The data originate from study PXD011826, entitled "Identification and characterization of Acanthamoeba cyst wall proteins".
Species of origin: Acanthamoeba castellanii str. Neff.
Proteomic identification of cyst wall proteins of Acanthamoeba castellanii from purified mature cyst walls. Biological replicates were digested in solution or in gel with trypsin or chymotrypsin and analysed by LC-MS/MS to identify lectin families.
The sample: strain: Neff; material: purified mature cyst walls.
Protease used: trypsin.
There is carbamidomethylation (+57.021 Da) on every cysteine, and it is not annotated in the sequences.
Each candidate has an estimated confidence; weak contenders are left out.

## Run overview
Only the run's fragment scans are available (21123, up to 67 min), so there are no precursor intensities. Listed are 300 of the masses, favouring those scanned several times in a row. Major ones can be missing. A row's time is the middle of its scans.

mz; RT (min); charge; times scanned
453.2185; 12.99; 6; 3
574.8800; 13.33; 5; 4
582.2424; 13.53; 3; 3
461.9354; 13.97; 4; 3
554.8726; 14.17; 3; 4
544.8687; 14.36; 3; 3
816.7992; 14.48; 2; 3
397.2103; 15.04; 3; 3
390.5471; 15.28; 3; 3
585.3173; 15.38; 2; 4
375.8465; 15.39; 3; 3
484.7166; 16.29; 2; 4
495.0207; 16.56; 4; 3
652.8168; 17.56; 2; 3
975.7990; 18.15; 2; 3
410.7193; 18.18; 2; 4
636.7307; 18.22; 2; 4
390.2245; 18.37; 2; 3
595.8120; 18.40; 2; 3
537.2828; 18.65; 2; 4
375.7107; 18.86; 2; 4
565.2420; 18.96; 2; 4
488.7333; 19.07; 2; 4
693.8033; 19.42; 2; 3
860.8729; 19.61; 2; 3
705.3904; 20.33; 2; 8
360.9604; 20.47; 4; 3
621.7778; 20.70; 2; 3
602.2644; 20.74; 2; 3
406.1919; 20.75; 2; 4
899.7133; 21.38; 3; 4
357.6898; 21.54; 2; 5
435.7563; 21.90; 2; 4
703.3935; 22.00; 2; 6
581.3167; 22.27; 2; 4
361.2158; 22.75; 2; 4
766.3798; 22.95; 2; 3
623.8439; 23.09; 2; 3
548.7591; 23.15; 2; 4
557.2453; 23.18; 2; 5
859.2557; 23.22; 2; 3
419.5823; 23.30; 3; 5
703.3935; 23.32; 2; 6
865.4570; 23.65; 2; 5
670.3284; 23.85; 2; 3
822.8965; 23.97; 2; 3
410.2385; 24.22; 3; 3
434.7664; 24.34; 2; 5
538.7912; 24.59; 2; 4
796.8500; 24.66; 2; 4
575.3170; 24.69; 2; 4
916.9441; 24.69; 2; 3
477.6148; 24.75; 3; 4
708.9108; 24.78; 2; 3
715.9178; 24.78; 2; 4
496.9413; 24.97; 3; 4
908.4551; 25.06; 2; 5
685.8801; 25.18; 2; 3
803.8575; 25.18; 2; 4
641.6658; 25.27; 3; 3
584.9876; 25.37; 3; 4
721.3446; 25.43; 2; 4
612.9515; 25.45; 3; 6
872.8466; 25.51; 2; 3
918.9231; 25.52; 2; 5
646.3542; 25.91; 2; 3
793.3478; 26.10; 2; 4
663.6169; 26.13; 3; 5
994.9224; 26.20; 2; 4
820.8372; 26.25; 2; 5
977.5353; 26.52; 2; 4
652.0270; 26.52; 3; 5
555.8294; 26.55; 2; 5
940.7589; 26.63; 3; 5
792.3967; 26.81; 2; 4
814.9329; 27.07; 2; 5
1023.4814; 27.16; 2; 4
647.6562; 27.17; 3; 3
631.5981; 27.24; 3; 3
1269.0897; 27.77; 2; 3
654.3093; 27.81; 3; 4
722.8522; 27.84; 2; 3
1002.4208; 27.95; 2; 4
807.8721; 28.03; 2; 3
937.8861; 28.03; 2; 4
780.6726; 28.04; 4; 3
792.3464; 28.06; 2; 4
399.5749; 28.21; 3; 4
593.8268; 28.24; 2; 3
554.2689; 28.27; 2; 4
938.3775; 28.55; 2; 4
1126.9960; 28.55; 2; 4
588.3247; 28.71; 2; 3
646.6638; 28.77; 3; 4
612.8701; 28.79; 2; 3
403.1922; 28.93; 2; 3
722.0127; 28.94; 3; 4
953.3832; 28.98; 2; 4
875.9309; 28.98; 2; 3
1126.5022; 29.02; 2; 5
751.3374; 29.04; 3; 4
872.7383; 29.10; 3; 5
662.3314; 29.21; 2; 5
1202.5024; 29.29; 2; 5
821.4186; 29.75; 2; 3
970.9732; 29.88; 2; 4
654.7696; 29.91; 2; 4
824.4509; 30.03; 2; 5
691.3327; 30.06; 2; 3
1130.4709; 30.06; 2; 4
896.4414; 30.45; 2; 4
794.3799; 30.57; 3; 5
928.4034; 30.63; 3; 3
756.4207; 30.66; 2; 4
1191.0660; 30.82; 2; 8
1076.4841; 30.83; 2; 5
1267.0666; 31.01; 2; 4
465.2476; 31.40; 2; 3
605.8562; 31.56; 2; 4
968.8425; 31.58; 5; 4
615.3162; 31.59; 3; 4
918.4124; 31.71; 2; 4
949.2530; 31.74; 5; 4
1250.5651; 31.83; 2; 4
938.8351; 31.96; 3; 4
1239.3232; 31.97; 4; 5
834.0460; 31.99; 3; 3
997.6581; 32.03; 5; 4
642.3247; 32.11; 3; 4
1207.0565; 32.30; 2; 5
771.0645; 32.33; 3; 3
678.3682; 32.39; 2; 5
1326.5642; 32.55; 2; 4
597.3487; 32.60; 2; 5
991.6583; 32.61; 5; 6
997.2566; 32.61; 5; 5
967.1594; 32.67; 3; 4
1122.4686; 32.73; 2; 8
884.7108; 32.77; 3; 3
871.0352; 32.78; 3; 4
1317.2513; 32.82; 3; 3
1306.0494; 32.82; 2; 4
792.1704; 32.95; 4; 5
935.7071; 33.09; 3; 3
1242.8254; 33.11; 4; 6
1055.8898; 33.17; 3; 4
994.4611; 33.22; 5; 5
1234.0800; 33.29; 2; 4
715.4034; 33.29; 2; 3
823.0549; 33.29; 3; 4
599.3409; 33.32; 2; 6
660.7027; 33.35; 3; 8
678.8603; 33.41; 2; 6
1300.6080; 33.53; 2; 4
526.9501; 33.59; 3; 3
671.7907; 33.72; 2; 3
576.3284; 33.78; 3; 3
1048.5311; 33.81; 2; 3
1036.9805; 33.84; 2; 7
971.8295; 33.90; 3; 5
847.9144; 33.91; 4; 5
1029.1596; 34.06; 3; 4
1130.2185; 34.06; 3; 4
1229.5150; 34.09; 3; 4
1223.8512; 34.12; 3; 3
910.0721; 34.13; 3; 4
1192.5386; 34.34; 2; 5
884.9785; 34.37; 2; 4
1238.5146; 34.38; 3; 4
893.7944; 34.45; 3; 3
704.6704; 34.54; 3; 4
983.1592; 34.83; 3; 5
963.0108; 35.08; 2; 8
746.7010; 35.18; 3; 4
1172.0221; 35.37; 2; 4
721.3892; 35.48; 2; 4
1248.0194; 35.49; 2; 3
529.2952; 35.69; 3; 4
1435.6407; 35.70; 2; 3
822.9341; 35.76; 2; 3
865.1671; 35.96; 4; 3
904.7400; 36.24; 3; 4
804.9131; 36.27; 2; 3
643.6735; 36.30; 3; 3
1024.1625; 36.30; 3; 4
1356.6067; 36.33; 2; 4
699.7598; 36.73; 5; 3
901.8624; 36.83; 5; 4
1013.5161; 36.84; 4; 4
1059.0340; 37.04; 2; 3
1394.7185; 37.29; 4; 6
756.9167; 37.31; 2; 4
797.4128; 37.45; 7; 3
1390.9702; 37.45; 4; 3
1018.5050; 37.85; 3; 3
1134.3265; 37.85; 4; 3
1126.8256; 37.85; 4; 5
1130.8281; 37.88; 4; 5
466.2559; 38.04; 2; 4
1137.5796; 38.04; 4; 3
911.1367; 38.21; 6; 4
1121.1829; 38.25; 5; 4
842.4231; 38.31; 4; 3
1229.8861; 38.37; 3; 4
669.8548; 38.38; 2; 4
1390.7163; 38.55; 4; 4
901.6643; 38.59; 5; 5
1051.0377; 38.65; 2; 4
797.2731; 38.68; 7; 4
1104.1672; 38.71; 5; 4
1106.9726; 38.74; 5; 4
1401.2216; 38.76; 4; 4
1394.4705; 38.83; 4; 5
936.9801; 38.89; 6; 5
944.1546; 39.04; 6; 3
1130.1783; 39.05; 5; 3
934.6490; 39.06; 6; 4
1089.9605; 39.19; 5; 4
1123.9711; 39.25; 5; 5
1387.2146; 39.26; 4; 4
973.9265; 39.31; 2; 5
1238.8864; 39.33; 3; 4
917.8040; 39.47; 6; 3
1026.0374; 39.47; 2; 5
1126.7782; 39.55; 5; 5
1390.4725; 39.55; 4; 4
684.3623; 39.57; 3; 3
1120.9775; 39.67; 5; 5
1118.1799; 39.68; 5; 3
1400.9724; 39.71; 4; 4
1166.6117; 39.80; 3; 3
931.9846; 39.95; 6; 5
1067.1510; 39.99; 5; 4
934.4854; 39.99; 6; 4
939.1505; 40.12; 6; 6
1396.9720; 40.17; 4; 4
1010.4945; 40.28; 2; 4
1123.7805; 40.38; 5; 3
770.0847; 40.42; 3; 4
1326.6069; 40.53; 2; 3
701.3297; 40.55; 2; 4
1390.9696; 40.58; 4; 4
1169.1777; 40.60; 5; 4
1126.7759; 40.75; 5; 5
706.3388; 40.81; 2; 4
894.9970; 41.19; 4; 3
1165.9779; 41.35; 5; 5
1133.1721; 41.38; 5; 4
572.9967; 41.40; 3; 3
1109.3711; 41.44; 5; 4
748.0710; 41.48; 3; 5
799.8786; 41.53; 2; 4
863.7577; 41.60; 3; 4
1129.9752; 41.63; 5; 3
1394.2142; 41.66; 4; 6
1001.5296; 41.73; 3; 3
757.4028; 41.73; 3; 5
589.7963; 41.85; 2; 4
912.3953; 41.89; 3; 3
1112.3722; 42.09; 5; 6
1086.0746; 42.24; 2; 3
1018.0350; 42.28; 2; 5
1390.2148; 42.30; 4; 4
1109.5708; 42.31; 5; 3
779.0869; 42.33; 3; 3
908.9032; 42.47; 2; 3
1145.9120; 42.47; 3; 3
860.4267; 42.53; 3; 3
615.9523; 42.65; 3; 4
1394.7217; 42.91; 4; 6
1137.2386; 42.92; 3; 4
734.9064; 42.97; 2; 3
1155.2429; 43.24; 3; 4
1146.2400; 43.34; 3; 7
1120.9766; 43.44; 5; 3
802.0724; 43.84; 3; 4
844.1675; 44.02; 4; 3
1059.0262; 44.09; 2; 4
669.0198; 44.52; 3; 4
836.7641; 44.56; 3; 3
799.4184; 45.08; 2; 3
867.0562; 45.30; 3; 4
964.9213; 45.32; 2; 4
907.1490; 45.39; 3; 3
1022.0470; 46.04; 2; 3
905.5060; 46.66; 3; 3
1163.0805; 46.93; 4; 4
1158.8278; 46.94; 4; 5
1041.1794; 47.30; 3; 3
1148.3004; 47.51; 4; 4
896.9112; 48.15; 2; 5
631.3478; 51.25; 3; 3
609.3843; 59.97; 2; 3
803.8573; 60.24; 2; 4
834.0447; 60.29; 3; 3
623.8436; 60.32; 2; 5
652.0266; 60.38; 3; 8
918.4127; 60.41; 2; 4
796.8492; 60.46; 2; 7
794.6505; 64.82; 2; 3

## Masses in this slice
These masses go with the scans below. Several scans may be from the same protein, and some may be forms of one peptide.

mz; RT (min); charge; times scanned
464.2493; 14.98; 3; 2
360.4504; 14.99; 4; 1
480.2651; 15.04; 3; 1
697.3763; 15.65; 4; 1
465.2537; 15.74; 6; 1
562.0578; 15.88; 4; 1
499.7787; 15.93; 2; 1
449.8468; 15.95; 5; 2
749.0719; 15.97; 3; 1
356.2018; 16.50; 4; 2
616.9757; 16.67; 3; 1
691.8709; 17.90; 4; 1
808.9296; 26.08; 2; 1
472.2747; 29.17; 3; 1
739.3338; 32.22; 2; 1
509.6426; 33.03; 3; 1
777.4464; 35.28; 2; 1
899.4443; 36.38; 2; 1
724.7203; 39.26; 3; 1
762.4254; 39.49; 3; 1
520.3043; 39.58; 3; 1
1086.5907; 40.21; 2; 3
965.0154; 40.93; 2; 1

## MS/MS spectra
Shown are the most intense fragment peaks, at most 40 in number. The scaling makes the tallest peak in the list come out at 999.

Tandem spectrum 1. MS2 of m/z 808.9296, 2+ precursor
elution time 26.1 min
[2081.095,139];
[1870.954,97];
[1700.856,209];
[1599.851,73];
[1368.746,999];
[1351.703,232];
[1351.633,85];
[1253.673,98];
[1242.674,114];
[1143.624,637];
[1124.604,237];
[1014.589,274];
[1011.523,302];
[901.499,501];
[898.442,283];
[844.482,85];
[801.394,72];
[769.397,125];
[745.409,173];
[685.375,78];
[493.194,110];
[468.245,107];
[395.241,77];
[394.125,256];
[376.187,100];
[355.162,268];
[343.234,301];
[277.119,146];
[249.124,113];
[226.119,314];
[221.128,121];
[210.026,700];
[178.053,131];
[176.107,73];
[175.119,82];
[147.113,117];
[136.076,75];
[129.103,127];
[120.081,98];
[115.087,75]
Fragment assignments: {"120.081": "Imm-F", "129.103": "y1-H2O", "147.113": "y1", "221.128": "a2", "226.119": "internal-PQ", "249.124": "b2", "343.234": "y3", "355.162": "internal-PQE", "468.245": "internal-PQEL", "745.409": "y7", "844.482": "y8", "901.499": "y9", "1014.589": "y10", "1143.624": "y11", "1253.673": "y12-H2O", "1351.703": "y13-NH3", "1368.746": "y13"}
Suggested sequence: FTPQELGVETATPVK (high, 99%)

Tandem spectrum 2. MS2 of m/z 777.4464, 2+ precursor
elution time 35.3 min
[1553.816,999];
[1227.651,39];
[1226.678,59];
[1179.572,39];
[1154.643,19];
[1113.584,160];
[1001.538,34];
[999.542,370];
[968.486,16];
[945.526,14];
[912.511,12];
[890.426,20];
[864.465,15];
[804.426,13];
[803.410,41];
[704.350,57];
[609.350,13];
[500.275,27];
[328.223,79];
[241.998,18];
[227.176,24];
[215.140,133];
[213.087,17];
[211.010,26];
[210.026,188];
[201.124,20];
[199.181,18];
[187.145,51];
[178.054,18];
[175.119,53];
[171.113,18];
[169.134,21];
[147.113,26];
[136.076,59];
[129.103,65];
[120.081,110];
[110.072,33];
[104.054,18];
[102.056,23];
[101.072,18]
Fragment assignments: {"175.119": "y1", "187.145": "a2", "215.140": "b2", "328.223": "b3", "500.275": "y10++", "704.350": "y7", "999.542": "y10", "1113.584": "y11", "1226.678": "y12"}
Suggested sequence: TLILNPVVACLAGGR (high, 99%)

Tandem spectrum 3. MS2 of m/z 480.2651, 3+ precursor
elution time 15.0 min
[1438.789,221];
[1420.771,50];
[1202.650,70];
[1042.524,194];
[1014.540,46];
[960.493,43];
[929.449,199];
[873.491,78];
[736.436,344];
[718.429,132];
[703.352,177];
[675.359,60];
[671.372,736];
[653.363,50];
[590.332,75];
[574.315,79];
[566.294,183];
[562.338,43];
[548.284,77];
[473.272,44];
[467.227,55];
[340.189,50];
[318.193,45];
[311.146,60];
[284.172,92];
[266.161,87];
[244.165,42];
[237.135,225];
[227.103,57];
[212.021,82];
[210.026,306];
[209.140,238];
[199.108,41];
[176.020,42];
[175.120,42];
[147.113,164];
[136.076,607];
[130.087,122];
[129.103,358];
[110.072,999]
Fragment assignments: {"110.072": "Imm-H", "129.103": "y1-H2O", "130.087": "y1-NH3", "147.113": "y1", "199.108": "internal-PE-CO", "209.140": "a2", "227.103": "internal-PE", "237.135": "b2", "266.161": "y2-H2O", "284.172": "y2", "318.193": "b3-H2O", "340.189": "internal-PEI", "467.227": "internal-VTEH", "548.284": "b5-H2O", "566.294": "b5", "590.332": "internal-PEIIH", "675.359": "a6", "703.352": "b6", "718.429": "y6-H2O", "736.436": "y6", "873.491": "y7", "929.449": "b8", "1014.540": "a9", "1042.524": "b9", "1202.650": "y10", "1438.789": "precursor"}
Suggested sequence: HVVTEHPEIIHK (high, 99%)

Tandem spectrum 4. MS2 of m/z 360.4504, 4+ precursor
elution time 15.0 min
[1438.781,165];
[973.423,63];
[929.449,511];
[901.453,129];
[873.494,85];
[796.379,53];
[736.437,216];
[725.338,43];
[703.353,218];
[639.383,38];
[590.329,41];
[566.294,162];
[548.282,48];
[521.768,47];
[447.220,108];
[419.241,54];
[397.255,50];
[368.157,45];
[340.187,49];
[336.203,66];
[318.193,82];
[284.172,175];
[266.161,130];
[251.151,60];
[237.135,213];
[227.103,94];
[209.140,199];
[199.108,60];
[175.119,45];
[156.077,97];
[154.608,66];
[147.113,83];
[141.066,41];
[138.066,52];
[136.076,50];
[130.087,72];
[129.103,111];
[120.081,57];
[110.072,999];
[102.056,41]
The same neutral mass as scan 3, at another charge and at about the same time. Shared peaks include that scan's b2, b5, b6, b8, y1, y2, y6 and y7.
Fragment assignments: {"102.056": "Imm-E", "110.072": "Imm-H", "129.103": "y1-H2O", "130.087": "y1-NH3", "147.113": "y1", "199.108": "internal-PE-CO", "209.140": "a2", "227.103": "internal-PE", "237.135": "b2", "251.151": "internal-IH", "266.161": "y2-H2O", "284.172": "y2", "318.193": "b3-H2O", "336.203": "b3", "340.187": "internal-PEI", "368.157": "internal-TEH", "397.255": "y3", "419.241": "b4-H2O", "521.768": "b9++", "548.282": "b5-H2O", "566.294": "b5", "590.329": "internal-PEIIH", "639.383": "y5", "703.353": "b6", "736.437": "y6", "873.494": "y7", "901.453": "a8", "929.449": "b8", "1438.781": "precursor"}
Suggested sequence: HVVTEHPEIIHK (high, 99%)

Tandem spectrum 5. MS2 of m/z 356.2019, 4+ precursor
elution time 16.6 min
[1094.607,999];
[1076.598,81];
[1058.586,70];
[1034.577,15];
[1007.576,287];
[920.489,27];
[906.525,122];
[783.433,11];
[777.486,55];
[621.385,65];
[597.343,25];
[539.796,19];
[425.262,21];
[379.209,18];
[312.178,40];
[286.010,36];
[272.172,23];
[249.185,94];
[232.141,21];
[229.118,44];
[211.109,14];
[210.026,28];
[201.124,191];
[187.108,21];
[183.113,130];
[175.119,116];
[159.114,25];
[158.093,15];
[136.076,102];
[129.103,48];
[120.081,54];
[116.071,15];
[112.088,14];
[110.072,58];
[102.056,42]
Fragment assignments: {"102.056": "Imm-E", "110.072": "Imm-H", "112.088": "Imm-R-NH3", "158.093": "y1-NH3", "159.114": "internal-VS-CO", "175.119": "y1", "187.108": "internal-VS", "201.124": "a2", "211.109": "b2-H2O", "229.118": "b2", "312.178": "y2", "425.262": "y3", "597.343": "y10++", "621.385": "y5", "777.486": "y6", "906.525": "y7", "1007.576": "y8", "1076.598": "y9-H2O", "1094.607": "y9"}
Suggested sequence: VEVSTERPVIHR (high, 99%)

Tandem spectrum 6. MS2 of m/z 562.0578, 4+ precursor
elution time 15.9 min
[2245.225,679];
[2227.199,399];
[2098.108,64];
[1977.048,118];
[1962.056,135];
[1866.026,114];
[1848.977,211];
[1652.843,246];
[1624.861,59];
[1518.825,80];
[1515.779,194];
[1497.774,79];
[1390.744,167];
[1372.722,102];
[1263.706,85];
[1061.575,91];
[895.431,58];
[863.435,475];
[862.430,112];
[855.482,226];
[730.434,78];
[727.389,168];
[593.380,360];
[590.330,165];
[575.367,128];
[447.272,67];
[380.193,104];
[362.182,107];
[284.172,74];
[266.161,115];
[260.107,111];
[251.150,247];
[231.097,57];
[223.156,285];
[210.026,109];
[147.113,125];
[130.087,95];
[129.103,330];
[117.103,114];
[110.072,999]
Fragment assignments: {"110.072": "Imm-H", "129.103": "y1-H2O", "130.087": "y1-NH3", "147.113": "y1", "223.156": "a2", "231.097": "internal-TE", "251.150": "b2", "266.161": "y2-H2O", "284.172": "y2", "362.182": "b3-H2O", "380.193": "b3", "447.272": "internal-HPVL", "590.330": "b5", "593.380": "y5", "727.389": "b6", "730.434": "y6", "855.482": "b7", "1061.575": "y9", "1372.722": "y12-H2O", "1390.744": "y12", "1497.774": "b13-H2O", "1515.779": "b13", "1518.825": "y13", "1652.843": "b14", "1848.977": "b16", "1866.026": "y16", "1962.056": "b17", "1977.048": "y17-H2O"}
Suggested sequence: HIEPIHKTEVTTEHPVLHK (high, 99%)

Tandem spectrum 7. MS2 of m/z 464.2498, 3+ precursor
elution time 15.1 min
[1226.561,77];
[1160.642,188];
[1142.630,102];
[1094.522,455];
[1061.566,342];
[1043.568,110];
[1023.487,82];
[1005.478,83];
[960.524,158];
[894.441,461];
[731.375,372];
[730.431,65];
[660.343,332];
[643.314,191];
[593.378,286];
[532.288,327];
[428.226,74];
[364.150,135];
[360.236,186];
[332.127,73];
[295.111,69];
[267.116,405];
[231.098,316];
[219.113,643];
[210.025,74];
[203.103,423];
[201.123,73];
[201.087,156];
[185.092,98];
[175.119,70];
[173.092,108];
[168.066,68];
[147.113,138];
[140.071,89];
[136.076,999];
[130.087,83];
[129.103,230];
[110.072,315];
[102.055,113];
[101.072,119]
Compared with scan 6, the neutral mass is about 854.47 Da lighter. The peaks in common include scan 6's y1, y5, y6 and y9.
Fragment assignments: {"102.055": "Imm-E", "110.072": "Imm-H", "129.103": "y1-H2O", "130.087": "y1-NH3", "147.113": "y1", "203.103": "a2", "231.098": "b2", "593.378": "y5", "730.431": "y6", "960.524": "y8", "1043.568": "y9-H2O", "1061.566": "y9", "1142.630": "y10-H2O", "1160.642": "y10"}
Suggested sequence: TEVTTEHPVLHK (high, 99%)
Probable co-eluting peptide: YMAEYAQGDGRK (3+, m/z 463.55): b2 295.111, y3 360.236, y5 532.288, y6 660.343, y7 731.375, y8 894.441, y9 1023.487, y10 1094.522

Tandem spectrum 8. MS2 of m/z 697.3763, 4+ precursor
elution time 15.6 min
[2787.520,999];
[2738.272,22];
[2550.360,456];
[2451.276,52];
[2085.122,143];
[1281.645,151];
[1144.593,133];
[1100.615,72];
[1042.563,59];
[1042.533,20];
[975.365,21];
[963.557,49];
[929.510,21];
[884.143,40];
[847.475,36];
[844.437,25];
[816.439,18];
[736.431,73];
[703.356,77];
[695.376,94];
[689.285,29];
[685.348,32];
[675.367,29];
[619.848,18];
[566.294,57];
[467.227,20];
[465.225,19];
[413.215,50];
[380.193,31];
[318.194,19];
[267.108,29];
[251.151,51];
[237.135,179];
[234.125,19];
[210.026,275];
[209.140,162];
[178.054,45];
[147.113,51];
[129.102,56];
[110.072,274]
Against scan 3, this peptide measures about 1347.70 Da heavier. Shared peaks include that scan's b2, b5, b6, b9 and y1. Moved by the same mass: scan 3's y10 to 2550.360 (y21 here).
Fragment assignments: {"110.072": "Imm-H", "129.102": "y1-H2O", "147.113": "y1", "209.140": "a2", "237.135": "b2", "251.151": "internal-IH", "267.108": "internal-EH", "318.194": "b3-H2O", "380.193": "internal-IHE", "413.215": "y3", "465.225": "b8++", "566.294": "b5", "685.348": "b6-H2O", "695.376": "y17+++", "703.356": "b6", "736.431": "y6", "816.439": "y13++", "847.475": "y7-NH3", "929.510": "y15++", "963.557": "y8", "1042.533": "b9", "1042.563": "y17++", "1100.615": "y9", "2451.276": "y20", "2550.360": "y21"}
Suggested sequence: HVVTEHPEIIHKEHHVQPIIHEK (high, 99%)

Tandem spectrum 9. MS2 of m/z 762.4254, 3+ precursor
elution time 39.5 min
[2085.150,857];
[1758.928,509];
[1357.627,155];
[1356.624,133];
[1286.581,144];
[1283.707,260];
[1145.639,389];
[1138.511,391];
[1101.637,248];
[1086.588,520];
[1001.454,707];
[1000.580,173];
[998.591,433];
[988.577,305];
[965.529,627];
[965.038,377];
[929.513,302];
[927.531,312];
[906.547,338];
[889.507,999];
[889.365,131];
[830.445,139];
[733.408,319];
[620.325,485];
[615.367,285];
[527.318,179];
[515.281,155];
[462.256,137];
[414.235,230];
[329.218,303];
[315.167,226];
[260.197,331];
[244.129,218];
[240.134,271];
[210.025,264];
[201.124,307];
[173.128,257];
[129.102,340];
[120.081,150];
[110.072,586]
Fragment assignments: {"129.102": "y1-H2O", "173.128": "a2", "201.124": "b2", "240.134": "b3-H2O", "244.129": "internal-SGV", "260.197": "y2", "315.167": "internal-EGK", "462.256": "y4", "515.281": "y5-H2O", "527.318": "b6", "620.325": "y6", "733.408": "y7", "830.445": "y16++", "889.507": "y9", "929.513": "y18++", "965.038": "y19++", "988.577": "y10", "1086.588": "y22++", "1758.928": "y17", "2085.150": "y21"}
Suggested sequence: ISGVAVVDEEGKLVGVISASDLK (high, 99%)

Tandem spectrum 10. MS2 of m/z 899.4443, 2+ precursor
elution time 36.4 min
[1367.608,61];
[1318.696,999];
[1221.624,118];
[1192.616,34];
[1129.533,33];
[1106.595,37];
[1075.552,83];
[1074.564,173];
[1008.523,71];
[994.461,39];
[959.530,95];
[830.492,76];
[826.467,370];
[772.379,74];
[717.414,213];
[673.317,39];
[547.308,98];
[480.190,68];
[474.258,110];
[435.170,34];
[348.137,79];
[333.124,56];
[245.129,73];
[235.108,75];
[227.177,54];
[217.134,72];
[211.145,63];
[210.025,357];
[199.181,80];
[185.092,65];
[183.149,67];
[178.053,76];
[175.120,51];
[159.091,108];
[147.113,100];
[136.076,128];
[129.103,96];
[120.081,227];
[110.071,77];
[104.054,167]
Fragment assignments: {"104.054": "Imm-M", "120.081": "Imm-F", "129.103": "y1-H2O", "147.113": "y1", "217.134": "internal-PF-CO", "235.108": "b2", "245.129": "internal-PF", "333.124": "internal-SMN", "348.137": "b3-H2O", "480.190": "b4", "547.308": "y5", "673.317": "internal-PFDEIA", "717.414": "y7", "830.492": "y8", "959.530": "y9", "1074.564": "y10", "1221.624": "y11", "1318.696": "y12"}
Suggested sequence: FSMNPFDEIAVTEAVK (high, 99%)

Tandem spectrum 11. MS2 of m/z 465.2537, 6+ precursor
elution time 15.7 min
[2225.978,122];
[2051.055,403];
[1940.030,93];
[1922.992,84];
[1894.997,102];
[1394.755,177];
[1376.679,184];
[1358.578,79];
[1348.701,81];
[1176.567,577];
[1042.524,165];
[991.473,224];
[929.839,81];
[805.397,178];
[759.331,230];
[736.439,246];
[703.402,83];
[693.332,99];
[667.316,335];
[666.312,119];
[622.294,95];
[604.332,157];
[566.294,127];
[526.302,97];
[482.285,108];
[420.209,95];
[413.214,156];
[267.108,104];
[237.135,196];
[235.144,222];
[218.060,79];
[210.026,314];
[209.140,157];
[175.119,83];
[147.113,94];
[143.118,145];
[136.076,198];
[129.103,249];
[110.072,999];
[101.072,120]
The same neutral mass as scan 8, at another charge and at about the same time. The peaks in common include scan 8's b2, b5, b9, y1, y3 and y6.
Fragment assignments: {"101.072": "Imm-Q", "110.072": "Imm-H", "129.103": "y1-H2O", "147.113": "y1", "209.140": "a2", "237.135": "b2", "413.214": "y3", "482.285": "y8++", "526.302": "y4", "566.294": "b5", "736.439": "y6", "1042.524": "b9", "1348.701": "y11-H2O", "1894.997": "a16", "1922.992": "b16", "2051.055": "b17"}
Suggested sequence: HVVTEHPEIIHKEHHVQPIIHEK (fairly high, 90%)

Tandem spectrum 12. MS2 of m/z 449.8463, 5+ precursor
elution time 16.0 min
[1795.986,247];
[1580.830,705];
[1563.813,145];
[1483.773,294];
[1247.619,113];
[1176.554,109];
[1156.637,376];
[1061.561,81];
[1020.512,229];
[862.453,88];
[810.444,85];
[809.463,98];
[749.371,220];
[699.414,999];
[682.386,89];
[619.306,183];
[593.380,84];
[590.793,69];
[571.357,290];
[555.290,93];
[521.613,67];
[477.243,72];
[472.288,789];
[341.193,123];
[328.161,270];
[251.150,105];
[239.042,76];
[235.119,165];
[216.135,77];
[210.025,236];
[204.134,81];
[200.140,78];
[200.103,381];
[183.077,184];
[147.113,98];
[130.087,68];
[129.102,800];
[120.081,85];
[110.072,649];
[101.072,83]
Same neutral mass as scan 6, at another charge and at about the same time. The peaks in common include that scan's b2, y1, y5 and y9.
Fragment assignments: {"110.072": "Imm-H", "129.102": "y1-H2O", "130.087": "y1-NH3", "147.113": "y1", "251.150": "b2", "477.243": "b4", "593.380": "y5", "1061.561": "y9"}
Suggested sequence: HIEPIHKTEVTTEHPVLHK (fairly high, 90%)

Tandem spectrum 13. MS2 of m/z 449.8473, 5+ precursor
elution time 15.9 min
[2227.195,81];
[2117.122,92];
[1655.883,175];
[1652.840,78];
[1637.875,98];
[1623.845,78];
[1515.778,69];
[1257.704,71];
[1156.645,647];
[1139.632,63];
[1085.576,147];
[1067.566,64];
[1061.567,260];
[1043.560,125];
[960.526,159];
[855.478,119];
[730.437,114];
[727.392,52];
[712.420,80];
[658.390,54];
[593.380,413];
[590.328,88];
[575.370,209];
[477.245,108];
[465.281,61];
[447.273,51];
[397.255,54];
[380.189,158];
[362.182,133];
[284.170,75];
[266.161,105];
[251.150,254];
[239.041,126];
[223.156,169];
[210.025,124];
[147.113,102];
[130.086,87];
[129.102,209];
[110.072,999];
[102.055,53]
The same neutral mass as scan 6, at another charge and at about the same time. The peaks in common include scan 6's b7, b13, b14, y1, y2, y5, y6 and y9.
Fragment assignments: {"102.055": "Imm-E", "110.072": "Imm-H", "129.102": "y1-H2O", "130.086": "y1-NH3", "147.113": "y1", "223.156": "a2", "251.150": "b2", "266.161": "y2-H2O", "284.170": "y2", "362.182": "b3-H2O", "380.189": "b3", "397.255": "y3", "447.273": "internal-HPVL", "477.245": "b4", "590.328": "b5", "593.380": "y5", "727.392": "b6", "730.437": "y6", "855.478": "b7", "960.526": "y8", "1043.560": "y9-H2O", "1061.567": "y9", "1067.566": "b9-H2O", "1085.576": "b9", "1515.778": "b13", "1637.875": "y14-H2O", "1652.840": "b14", "1655.883": "y14"}
Suggested sequence: HIEPIHKTEVTTEHPVLHK (high, 99%)

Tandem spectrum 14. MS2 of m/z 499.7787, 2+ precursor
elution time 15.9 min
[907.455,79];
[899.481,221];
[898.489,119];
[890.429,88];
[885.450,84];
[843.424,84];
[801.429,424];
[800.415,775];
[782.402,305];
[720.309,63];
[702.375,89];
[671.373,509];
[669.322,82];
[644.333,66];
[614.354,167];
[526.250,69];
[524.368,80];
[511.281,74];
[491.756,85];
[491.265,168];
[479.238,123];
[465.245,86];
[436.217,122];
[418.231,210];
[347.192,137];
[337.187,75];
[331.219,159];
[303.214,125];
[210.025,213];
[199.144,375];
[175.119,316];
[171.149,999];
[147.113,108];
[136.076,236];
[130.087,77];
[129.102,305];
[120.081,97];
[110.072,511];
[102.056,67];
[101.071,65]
Fragment assignments: {"102.056": "Imm-E", "129.102": "y1-H2O", "130.087": "y1-NH3", "147.113": "y1", "171.149": "a2", "199.144": "b2", "347.192": "y3", "418.231": "y4", "491.265": "precursor-NH3++", "614.354": "y6", "671.373": "y7", "782.402": "y8-H2O", "800.415": "y8", "899.481": "y9"}
Suggested sequence: VVEGPVAAEK (high, 99%)

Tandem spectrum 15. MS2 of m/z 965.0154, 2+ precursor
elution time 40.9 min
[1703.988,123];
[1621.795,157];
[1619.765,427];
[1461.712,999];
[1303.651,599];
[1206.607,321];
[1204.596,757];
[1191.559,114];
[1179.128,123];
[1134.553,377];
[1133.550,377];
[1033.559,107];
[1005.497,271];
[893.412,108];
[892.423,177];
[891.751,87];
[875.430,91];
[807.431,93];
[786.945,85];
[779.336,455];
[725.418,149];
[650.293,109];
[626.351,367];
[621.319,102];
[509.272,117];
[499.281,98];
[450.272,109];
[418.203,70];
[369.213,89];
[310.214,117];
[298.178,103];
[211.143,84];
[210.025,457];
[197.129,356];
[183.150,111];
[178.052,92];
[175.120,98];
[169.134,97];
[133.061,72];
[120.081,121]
Fragment assignments: {"169.134": "a2", "175.120": "y1", "183.150": "internal-PI-CO", "197.129": "b2", "211.143": "internal-PI", "298.178": "internal-PIS", "310.214": "b3", "369.213": "internal-PISA", "418.203": "y4", "450.272": "b5-H2O", "626.351": "b7", "650.293": "y6", "725.418": "b8", "779.336": "y7", "892.423": "y8", "1005.497": "y9", "1133.550": "y10", "1134.553": "y10 iso1", "1204.596": "y11", "1303.651": "y12", "1461.712": "y14"}
Suggested sequence: VPISASAVAQLIETMGADR (fairly high, 90%)

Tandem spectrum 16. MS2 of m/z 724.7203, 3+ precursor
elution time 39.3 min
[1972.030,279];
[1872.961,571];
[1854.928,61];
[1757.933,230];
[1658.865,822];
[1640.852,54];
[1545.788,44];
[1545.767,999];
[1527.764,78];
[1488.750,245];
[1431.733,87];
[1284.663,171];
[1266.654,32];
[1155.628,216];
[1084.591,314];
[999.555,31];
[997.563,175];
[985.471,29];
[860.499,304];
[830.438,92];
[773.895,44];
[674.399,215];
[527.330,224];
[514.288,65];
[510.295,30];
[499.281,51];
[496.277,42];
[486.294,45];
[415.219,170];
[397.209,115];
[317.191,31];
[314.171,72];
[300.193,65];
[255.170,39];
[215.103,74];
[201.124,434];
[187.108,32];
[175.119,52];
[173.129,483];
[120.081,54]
Fragment assignments: {"120.081": "Imm-F", "173.129": "a2", "175.119": "y1", "187.108": "internal-SV", "201.124": "b2", "215.103": "internal-VD", "300.193": "b3", "314.171": "internal-VDV", "317.191": "y3", "397.209": "b4-H2O", "415.219": "b4", "486.294": "a5", "496.277": "b5-H2O", "499.281": "y9++", "514.288": "b5", "527.330": "y5", "674.399": "y6", "860.499": "y8", "997.563": "y9", "1084.591": "y10", "1155.628": "y11", "1266.654": "y12-H2O", "1284.663": "y12", "1431.733": "y13", "1488.750": "y14", "1527.764": "y15-H2O", "1545.788": "y15", "1640.852": "y16-H2O", "1658.865": "y16", "1757.933": "y17", "1872.961": "y18", "1972.030": "y19"}
Suggested sequence: SLVDVLGGFEASHSVFPLAAR (high, 99%)

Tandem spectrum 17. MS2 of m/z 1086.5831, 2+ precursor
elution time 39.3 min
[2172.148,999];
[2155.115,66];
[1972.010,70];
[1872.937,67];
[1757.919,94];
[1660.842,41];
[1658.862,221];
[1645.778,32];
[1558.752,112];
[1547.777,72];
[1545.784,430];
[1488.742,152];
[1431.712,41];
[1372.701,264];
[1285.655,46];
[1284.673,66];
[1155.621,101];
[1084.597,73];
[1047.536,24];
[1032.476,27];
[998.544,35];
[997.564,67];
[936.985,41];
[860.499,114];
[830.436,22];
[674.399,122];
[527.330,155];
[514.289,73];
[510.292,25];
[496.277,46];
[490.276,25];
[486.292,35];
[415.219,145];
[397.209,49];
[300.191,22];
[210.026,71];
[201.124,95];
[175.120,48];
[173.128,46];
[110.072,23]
The same neutral mass as scan 16, in a different charge state and at about the same time. Shared peaks include that scan's y12, y13, y14, y15, y16, y17, y18 and y19.
Fragment assignments: {"110.072": "Imm-H", "173.128": "a2", "175.120": "y1", "201.124": "b2", "300.191": "b3", "397.209": "b4-H2O", "415.219": "b4", "486.292": "a5", "496.277": "b5-H2O", "514.289": "b5", "527.330": "y5", "674.399": "y6", "860.499": "y8", "936.985": "y18++", "997.564": "y9", "1084.597": "y10", "1155.621": "y11", "1284.673": "y12", "1431.712": "y13", "1488.742": "y14", "1545.784": "y15", "1658.862": "y16", "1757.919": "y17", "1872.937": "y18", "1972.010": "y19", "2172.148": "precursor"}
Suggested sequence: SLVDVLGGFEASHSVFPLAAR (fairly high, 90%)

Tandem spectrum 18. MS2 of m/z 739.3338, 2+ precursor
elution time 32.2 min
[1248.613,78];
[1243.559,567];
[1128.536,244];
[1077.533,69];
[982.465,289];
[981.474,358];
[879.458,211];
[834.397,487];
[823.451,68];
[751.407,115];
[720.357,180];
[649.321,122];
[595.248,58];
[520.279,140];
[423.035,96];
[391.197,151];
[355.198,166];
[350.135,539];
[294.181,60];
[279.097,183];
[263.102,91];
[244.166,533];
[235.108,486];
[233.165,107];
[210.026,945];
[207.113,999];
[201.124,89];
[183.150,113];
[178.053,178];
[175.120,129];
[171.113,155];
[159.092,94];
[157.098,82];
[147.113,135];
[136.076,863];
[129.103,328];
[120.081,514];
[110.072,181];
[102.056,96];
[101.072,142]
Fragment assignments: {"102.056": "Imm-E", "120.081": "Imm-F", "129.103": "y1-H2O", "136.076": "Imm-Y", "147.113": "y1", "207.113": "a2", "235.108": "b2", "244.166": "y2", "263.102": "internal-DF", "279.097": "internal-YD", "350.135": "b3", "355.198": "y3-H2O", "520.279": "y4", "649.321": "y5", "720.357": "y6", "834.397": "y7", "981.474": "y8", "1128.536": "y9", "1243.559": "y10"}
Suggested sequence: AYDFFNAEFEPK (high, 99%)

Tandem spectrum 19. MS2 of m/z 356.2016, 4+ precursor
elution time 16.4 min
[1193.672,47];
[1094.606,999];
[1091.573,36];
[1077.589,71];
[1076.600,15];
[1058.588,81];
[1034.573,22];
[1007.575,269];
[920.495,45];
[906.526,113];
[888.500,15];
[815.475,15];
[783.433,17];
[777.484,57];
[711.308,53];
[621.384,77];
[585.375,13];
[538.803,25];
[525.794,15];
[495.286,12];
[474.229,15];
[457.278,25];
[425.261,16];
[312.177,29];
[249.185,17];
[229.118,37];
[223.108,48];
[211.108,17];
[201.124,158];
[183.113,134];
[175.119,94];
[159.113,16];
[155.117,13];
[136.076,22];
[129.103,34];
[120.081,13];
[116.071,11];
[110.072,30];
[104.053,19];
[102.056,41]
Same precursor as scan 5 and at about the same time. The peaks in common include scan 5's y1, y2, y3, y5, y6, y7, y8 and y9.
Fragment assignments: {"102.056": "Imm-E", "110.072": "Imm-H", "175.119": "y1", "201.124": "a2", "211.108": "b2-H2O", "229.118": "b2", "312.177": "y2", "425.261": "y3", "474.229": "internal-STER", "495.286": "y8-H2O++", "538.803": "y9-H2O++", "621.384": "y5", "777.484": "y6", "906.526": "y7", "1007.575": "y8", "1076.600": "y9-H2O", "1077.589": "y9-NH3", "1094.606": "y9", "1193.672": "y10"}
Suggested sequence: VEVSTERPVIHR (high, 99%)

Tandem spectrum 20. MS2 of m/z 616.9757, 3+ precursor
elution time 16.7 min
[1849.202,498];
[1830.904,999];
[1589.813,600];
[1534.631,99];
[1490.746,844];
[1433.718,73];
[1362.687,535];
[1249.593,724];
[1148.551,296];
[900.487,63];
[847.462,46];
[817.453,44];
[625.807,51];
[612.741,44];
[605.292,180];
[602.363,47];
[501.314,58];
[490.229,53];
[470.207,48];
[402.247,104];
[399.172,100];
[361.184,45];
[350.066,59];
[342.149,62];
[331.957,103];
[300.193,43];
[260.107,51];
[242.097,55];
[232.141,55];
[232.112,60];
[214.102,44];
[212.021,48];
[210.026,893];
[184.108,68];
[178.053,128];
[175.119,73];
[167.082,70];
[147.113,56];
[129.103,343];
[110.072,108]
Fragment assignments: {"175.119": "y1", "232.112": "a2", "232.141": "y2", "242.097": "b2-H2O", "260.107": "b2", "342.149": "b3-NH3", "361.184": "y3", "399.172": "b4-NH3", "470.207": "b5-NH3", "490.229": "y4", "847.462": "y7", "1148.551": "y10", "1249.593": "y11", "1362.687": "y12", "1433.718": "y13", "1490.746": "y14", "1589.813": "y15"}
Suggested sequence: QMVGAITGDETKKEEGR (high, 99%)

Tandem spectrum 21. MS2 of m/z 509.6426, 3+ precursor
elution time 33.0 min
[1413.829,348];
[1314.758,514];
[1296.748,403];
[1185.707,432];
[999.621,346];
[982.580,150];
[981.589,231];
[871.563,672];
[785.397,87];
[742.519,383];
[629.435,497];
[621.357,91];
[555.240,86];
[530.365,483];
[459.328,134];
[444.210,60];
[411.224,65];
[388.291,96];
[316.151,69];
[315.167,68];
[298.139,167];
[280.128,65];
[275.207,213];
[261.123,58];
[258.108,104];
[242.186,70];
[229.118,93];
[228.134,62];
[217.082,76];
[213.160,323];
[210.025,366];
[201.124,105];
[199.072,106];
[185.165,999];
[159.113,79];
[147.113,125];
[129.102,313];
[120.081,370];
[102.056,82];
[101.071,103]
Fragment assignments: {"101.071": "Imm-Q", "102.056": "Imm-E", "129.102": "y1-H2O", "147.113": "y1", "185.165": "a2", "199.072": "internal-ES-H2O", "201.124": "internal-VE-CO", "213.160": "b2", "217.082": "internal-ES", "228.134": "internal-VQ", "229.118": "internal-VE", "242.186": "internal-LK", "258.108": "internal-QE", "275.207": "y2", "298.139": "internal-VES-H2O", "315.167": "internal-SVQ", "316.151": "internal-VES", "388.291": "y3", "411.224": "b4-H2O", "444.210": "internal-ESVQ", "459.328": "y4", "530.365": "y5", "629.435": "y6", "742.519": "y7", "785.397": "b7", "871.563": "y8", "982.580": "y9-NH3", "999.621": "y9", "1185.707": "y11", "1296.748": "y12-H2O", "1314.758": "y12", "1413.829": "y13"}
Suggested sequence: IVESVQELVAALKK (high, 99%)

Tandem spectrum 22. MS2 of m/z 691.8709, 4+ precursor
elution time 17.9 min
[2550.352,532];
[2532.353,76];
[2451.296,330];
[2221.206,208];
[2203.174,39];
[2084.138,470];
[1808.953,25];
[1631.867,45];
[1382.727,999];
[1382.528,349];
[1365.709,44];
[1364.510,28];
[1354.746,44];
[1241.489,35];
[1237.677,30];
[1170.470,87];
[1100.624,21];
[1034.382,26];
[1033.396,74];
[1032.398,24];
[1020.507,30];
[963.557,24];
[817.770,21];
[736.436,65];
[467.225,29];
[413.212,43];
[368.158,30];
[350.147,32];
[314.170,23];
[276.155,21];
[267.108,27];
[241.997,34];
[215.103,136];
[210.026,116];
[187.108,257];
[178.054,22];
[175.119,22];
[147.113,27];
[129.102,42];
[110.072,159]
Fragment assignments: {"110.072": "Imm-H", "129.102": "y1-H2O", "147.113": "y1", "187.108": "a2", "215.103": "b2", "267.108": "internal-EH", "276.155": "y2", "314.170": "b3", "350.147": "internal-TEH-H2O", "368.158": "internal-TEH", "413.212": "y3", "467.225": "internal-VTEH", "736.436": "y6", "817.770": "y20+++", "963.557": "y8", "1020.507": "b9", "1100.624": "y9", "1237.677": "y10", "1382.727": "precursor++", "1631.867": "y13", "2084.138": "y17", "2203.174": "y18-H2O", "2221.206": "y18", "2451.296": "y20", "2532.353": "y21-H2O", "2550.352": "y21"}
Suggested sequence: DVVTEHPEIIHKEHHVQPIIHEK (high, 99%)

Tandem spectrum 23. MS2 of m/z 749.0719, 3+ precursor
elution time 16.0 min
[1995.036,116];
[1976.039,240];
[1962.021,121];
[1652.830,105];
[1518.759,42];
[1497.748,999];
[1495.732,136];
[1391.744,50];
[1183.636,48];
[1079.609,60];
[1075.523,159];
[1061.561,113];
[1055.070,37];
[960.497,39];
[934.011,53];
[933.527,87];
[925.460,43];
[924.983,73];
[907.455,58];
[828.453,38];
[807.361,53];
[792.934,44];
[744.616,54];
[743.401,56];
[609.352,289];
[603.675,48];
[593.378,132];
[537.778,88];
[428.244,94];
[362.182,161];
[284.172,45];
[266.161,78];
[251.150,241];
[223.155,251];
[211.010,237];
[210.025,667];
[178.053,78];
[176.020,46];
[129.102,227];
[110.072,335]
Same neutral mass as scan 12, at another charge and at about the same time. Shared peaks include scan 12's b2, y5 and y9.
Fragment assignments: {"110.072": "Imm-H", "129.102": "y1-H2O", "223.155": "a2", "251.150": "b2", "266.161": "y2-H2O", "284.172": "y2", "362.182": "b3-H2O", "428.244": "b7++", "593.378": "y5", "743.401": "precursor-NH3+++", "828.453": "y14++", "924.983": "b16++", "933.527": "y16++", "1061.561": "y9", "1497.748": "b13-H2O", "1652.830": "b14", "1962.021": "b17", "1995.036": "y17"}
Suggested sequence: HIEPIHKTEVTTEHPVLHK (fairly high, 90%)

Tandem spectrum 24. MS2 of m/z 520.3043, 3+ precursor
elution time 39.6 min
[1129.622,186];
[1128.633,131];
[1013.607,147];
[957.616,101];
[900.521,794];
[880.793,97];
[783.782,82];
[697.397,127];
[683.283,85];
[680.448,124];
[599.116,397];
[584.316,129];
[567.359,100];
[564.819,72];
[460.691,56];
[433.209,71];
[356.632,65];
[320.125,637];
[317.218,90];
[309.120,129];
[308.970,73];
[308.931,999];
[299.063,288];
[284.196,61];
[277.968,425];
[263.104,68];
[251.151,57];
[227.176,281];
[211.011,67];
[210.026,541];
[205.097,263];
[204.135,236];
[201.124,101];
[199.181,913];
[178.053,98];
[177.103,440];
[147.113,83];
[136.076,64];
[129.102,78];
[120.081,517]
Fragment assignments: {"120.081": "Imm-F", "129.102": "y1-H2O", "136.076": "Imm-Y", "147.113": "y1", "177.103": "internal-GF-CO", "199.181": "a2", "204.135": "y2", "205.097": "internal-GF", "227.176": "b2", "251.151": "internal-LH", "263.104": "internal-FD", "284.196": "b3", "317.218": "y3", "320.125": "internal-GFD", "433.209": "internal-LGFD", "564.819": "y10++", "567.359": "y5", "680.448": "y6", "900.521": "y8", "1013.607": "y9", "1128.633": "y10", "1129.622": "b10"}
Suggested sequence: LLGFDLGYLHLLGK (high, 99%)

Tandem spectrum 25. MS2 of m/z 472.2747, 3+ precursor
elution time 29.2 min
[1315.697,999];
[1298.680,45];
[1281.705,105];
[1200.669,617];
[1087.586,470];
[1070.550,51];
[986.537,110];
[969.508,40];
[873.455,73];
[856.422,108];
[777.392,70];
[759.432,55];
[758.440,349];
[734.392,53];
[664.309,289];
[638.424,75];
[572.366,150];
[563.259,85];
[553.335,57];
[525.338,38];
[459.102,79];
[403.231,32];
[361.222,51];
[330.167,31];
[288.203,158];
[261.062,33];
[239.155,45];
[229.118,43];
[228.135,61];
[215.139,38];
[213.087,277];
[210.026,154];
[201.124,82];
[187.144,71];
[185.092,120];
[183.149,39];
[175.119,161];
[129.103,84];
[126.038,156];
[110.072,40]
Fragment assignments: {"175.119": "y1", "288.203": "y2", "403.231": "y3", "563.259": "y4", "638.424": "b6", "664.309": "y5", "777.392": "y6"}
Suggested sequence: LKLPSVITCDLR (high, 99%)

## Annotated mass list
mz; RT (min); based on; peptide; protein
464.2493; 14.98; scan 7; TEVTTEHPVLHK; Stretchresponsive fibronectin protein type 3, putative (L8HCC4)
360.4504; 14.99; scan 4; HVVTEHPEIIHK; Stretchresponsive fibronectin protein type 3, putative (L8HCC4)
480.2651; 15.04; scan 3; HVVTEHPEIIHK; Stretchresponsive fibronectin protein type 3, putative (L8HCC4)
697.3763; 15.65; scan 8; HVVTEHPEIIHKEHHVQPIIHEK; Stretchresponsive fibronectin protein type 3, putative (L8HCC4)
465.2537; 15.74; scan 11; HVVTEHPEIIHKEHHVQPIIHEK; Stretchresponsive fibronectin protein type 3, putative (L8HCC4)
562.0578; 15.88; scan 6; HIEPIHKTEVTTEHPVLHK; Stretchresponsive fibronectin protein type 3, putative (L8HCC4)
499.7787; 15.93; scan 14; VVEGPVAAEK; Stretchresponsive fibronectin protein type 3, putative (L8HCC4)
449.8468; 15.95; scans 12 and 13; HIEPIHKTEVTTEHPVLHK; Stretchresponsive fibronectin protein type 3, putative (L8HCC4)
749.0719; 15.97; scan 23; HIEPIHKTEVTTEHPVLHK; Stretchresponsive fibronectin protein type 3, putative (L8HCC4)
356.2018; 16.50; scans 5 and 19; VEVSTERPVIHR; Stretchresponsive fibronectin protein type 3, putative (L8HCC4)
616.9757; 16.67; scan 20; QMVGAITGDETKKEEGR; Stretchresponsive fibronectin protein type 3, putative (L8HCC4)
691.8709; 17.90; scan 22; DVVTEHPEIIHKEHHVQPIIHEK; Stretchresponsive fibronectin protein type 3, putative (L8HCC4)
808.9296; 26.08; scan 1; FTPQELGVETATPVK; Electron transfer flavoprotein subunit beta (L8H388)
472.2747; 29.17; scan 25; LKLPSVITCDLR; Electron transfer flavoprotein subunit beta (L8H388)
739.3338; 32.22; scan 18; AYDFFNAEFEPK; Uncharacterized protein (L8GLS2)
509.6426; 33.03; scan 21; IVESVQELVAALKK; Electron transfer flavoprotein subunit beta (L8H388)
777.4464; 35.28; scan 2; TLILNPVVACLAGGR; Uncharacterized protein (L8GLS2)
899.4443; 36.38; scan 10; FSMNPFDEIAVTEAVK; Electron transfer flavoprotein subunit beta (L8H388)
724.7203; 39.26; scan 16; SLVDVLGGFEASHSVFPLAAR; CBS domain containing protein (L8H720)
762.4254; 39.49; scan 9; ISGVAVVDEEGKLVGVISASDLK; CBS domain containing protein (L8H720)
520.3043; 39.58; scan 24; LLGFDLGYLHLLGK; CBS domain containing protein (L8H720)
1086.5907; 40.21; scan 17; SLVDVLGGFEASHSVFPLAAR; CBS domain containing protein (L8H720)
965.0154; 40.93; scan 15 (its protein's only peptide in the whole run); VPISASAVAQLIETMGADR; ribose-phosphate diphosphokinase (L8GNS4) (rests on one peptide)

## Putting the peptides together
- Scans 1, 10, 21 and 25: 4 peptides of Electron transfer flavoprotein subunit beta (ACA1_199320, L8H388). These scans cover residues 35-50, 170-181, 204-218 and 233-246 of its 251 residues.
- Scans 2 and 18: 2 peptides of Uncharacterized protein (ACA1_038430, L8GLS2). These scans cover residues 248-262 and 270-281 of its 524 residues.
- Scans 3, 4, 5, 6, 7, 8, 11, 12, 13, 14, 19, 20, 22 and 23: 8 peptides of Stretchresponsive fibronectin protein type 3, putative (ACA1_398080, L8HCC4). These scans cover residues 27-49, 59-70, 73-82, 111-133, 136-154 and 199-215 of its 234 residues.
- Scans 9, 16, 17 and 24: 3 peptides of CBS domain containing protein (ACA1_012970, L8H720). These scans cover residues 21-41 and 223-259 of its 331 residues.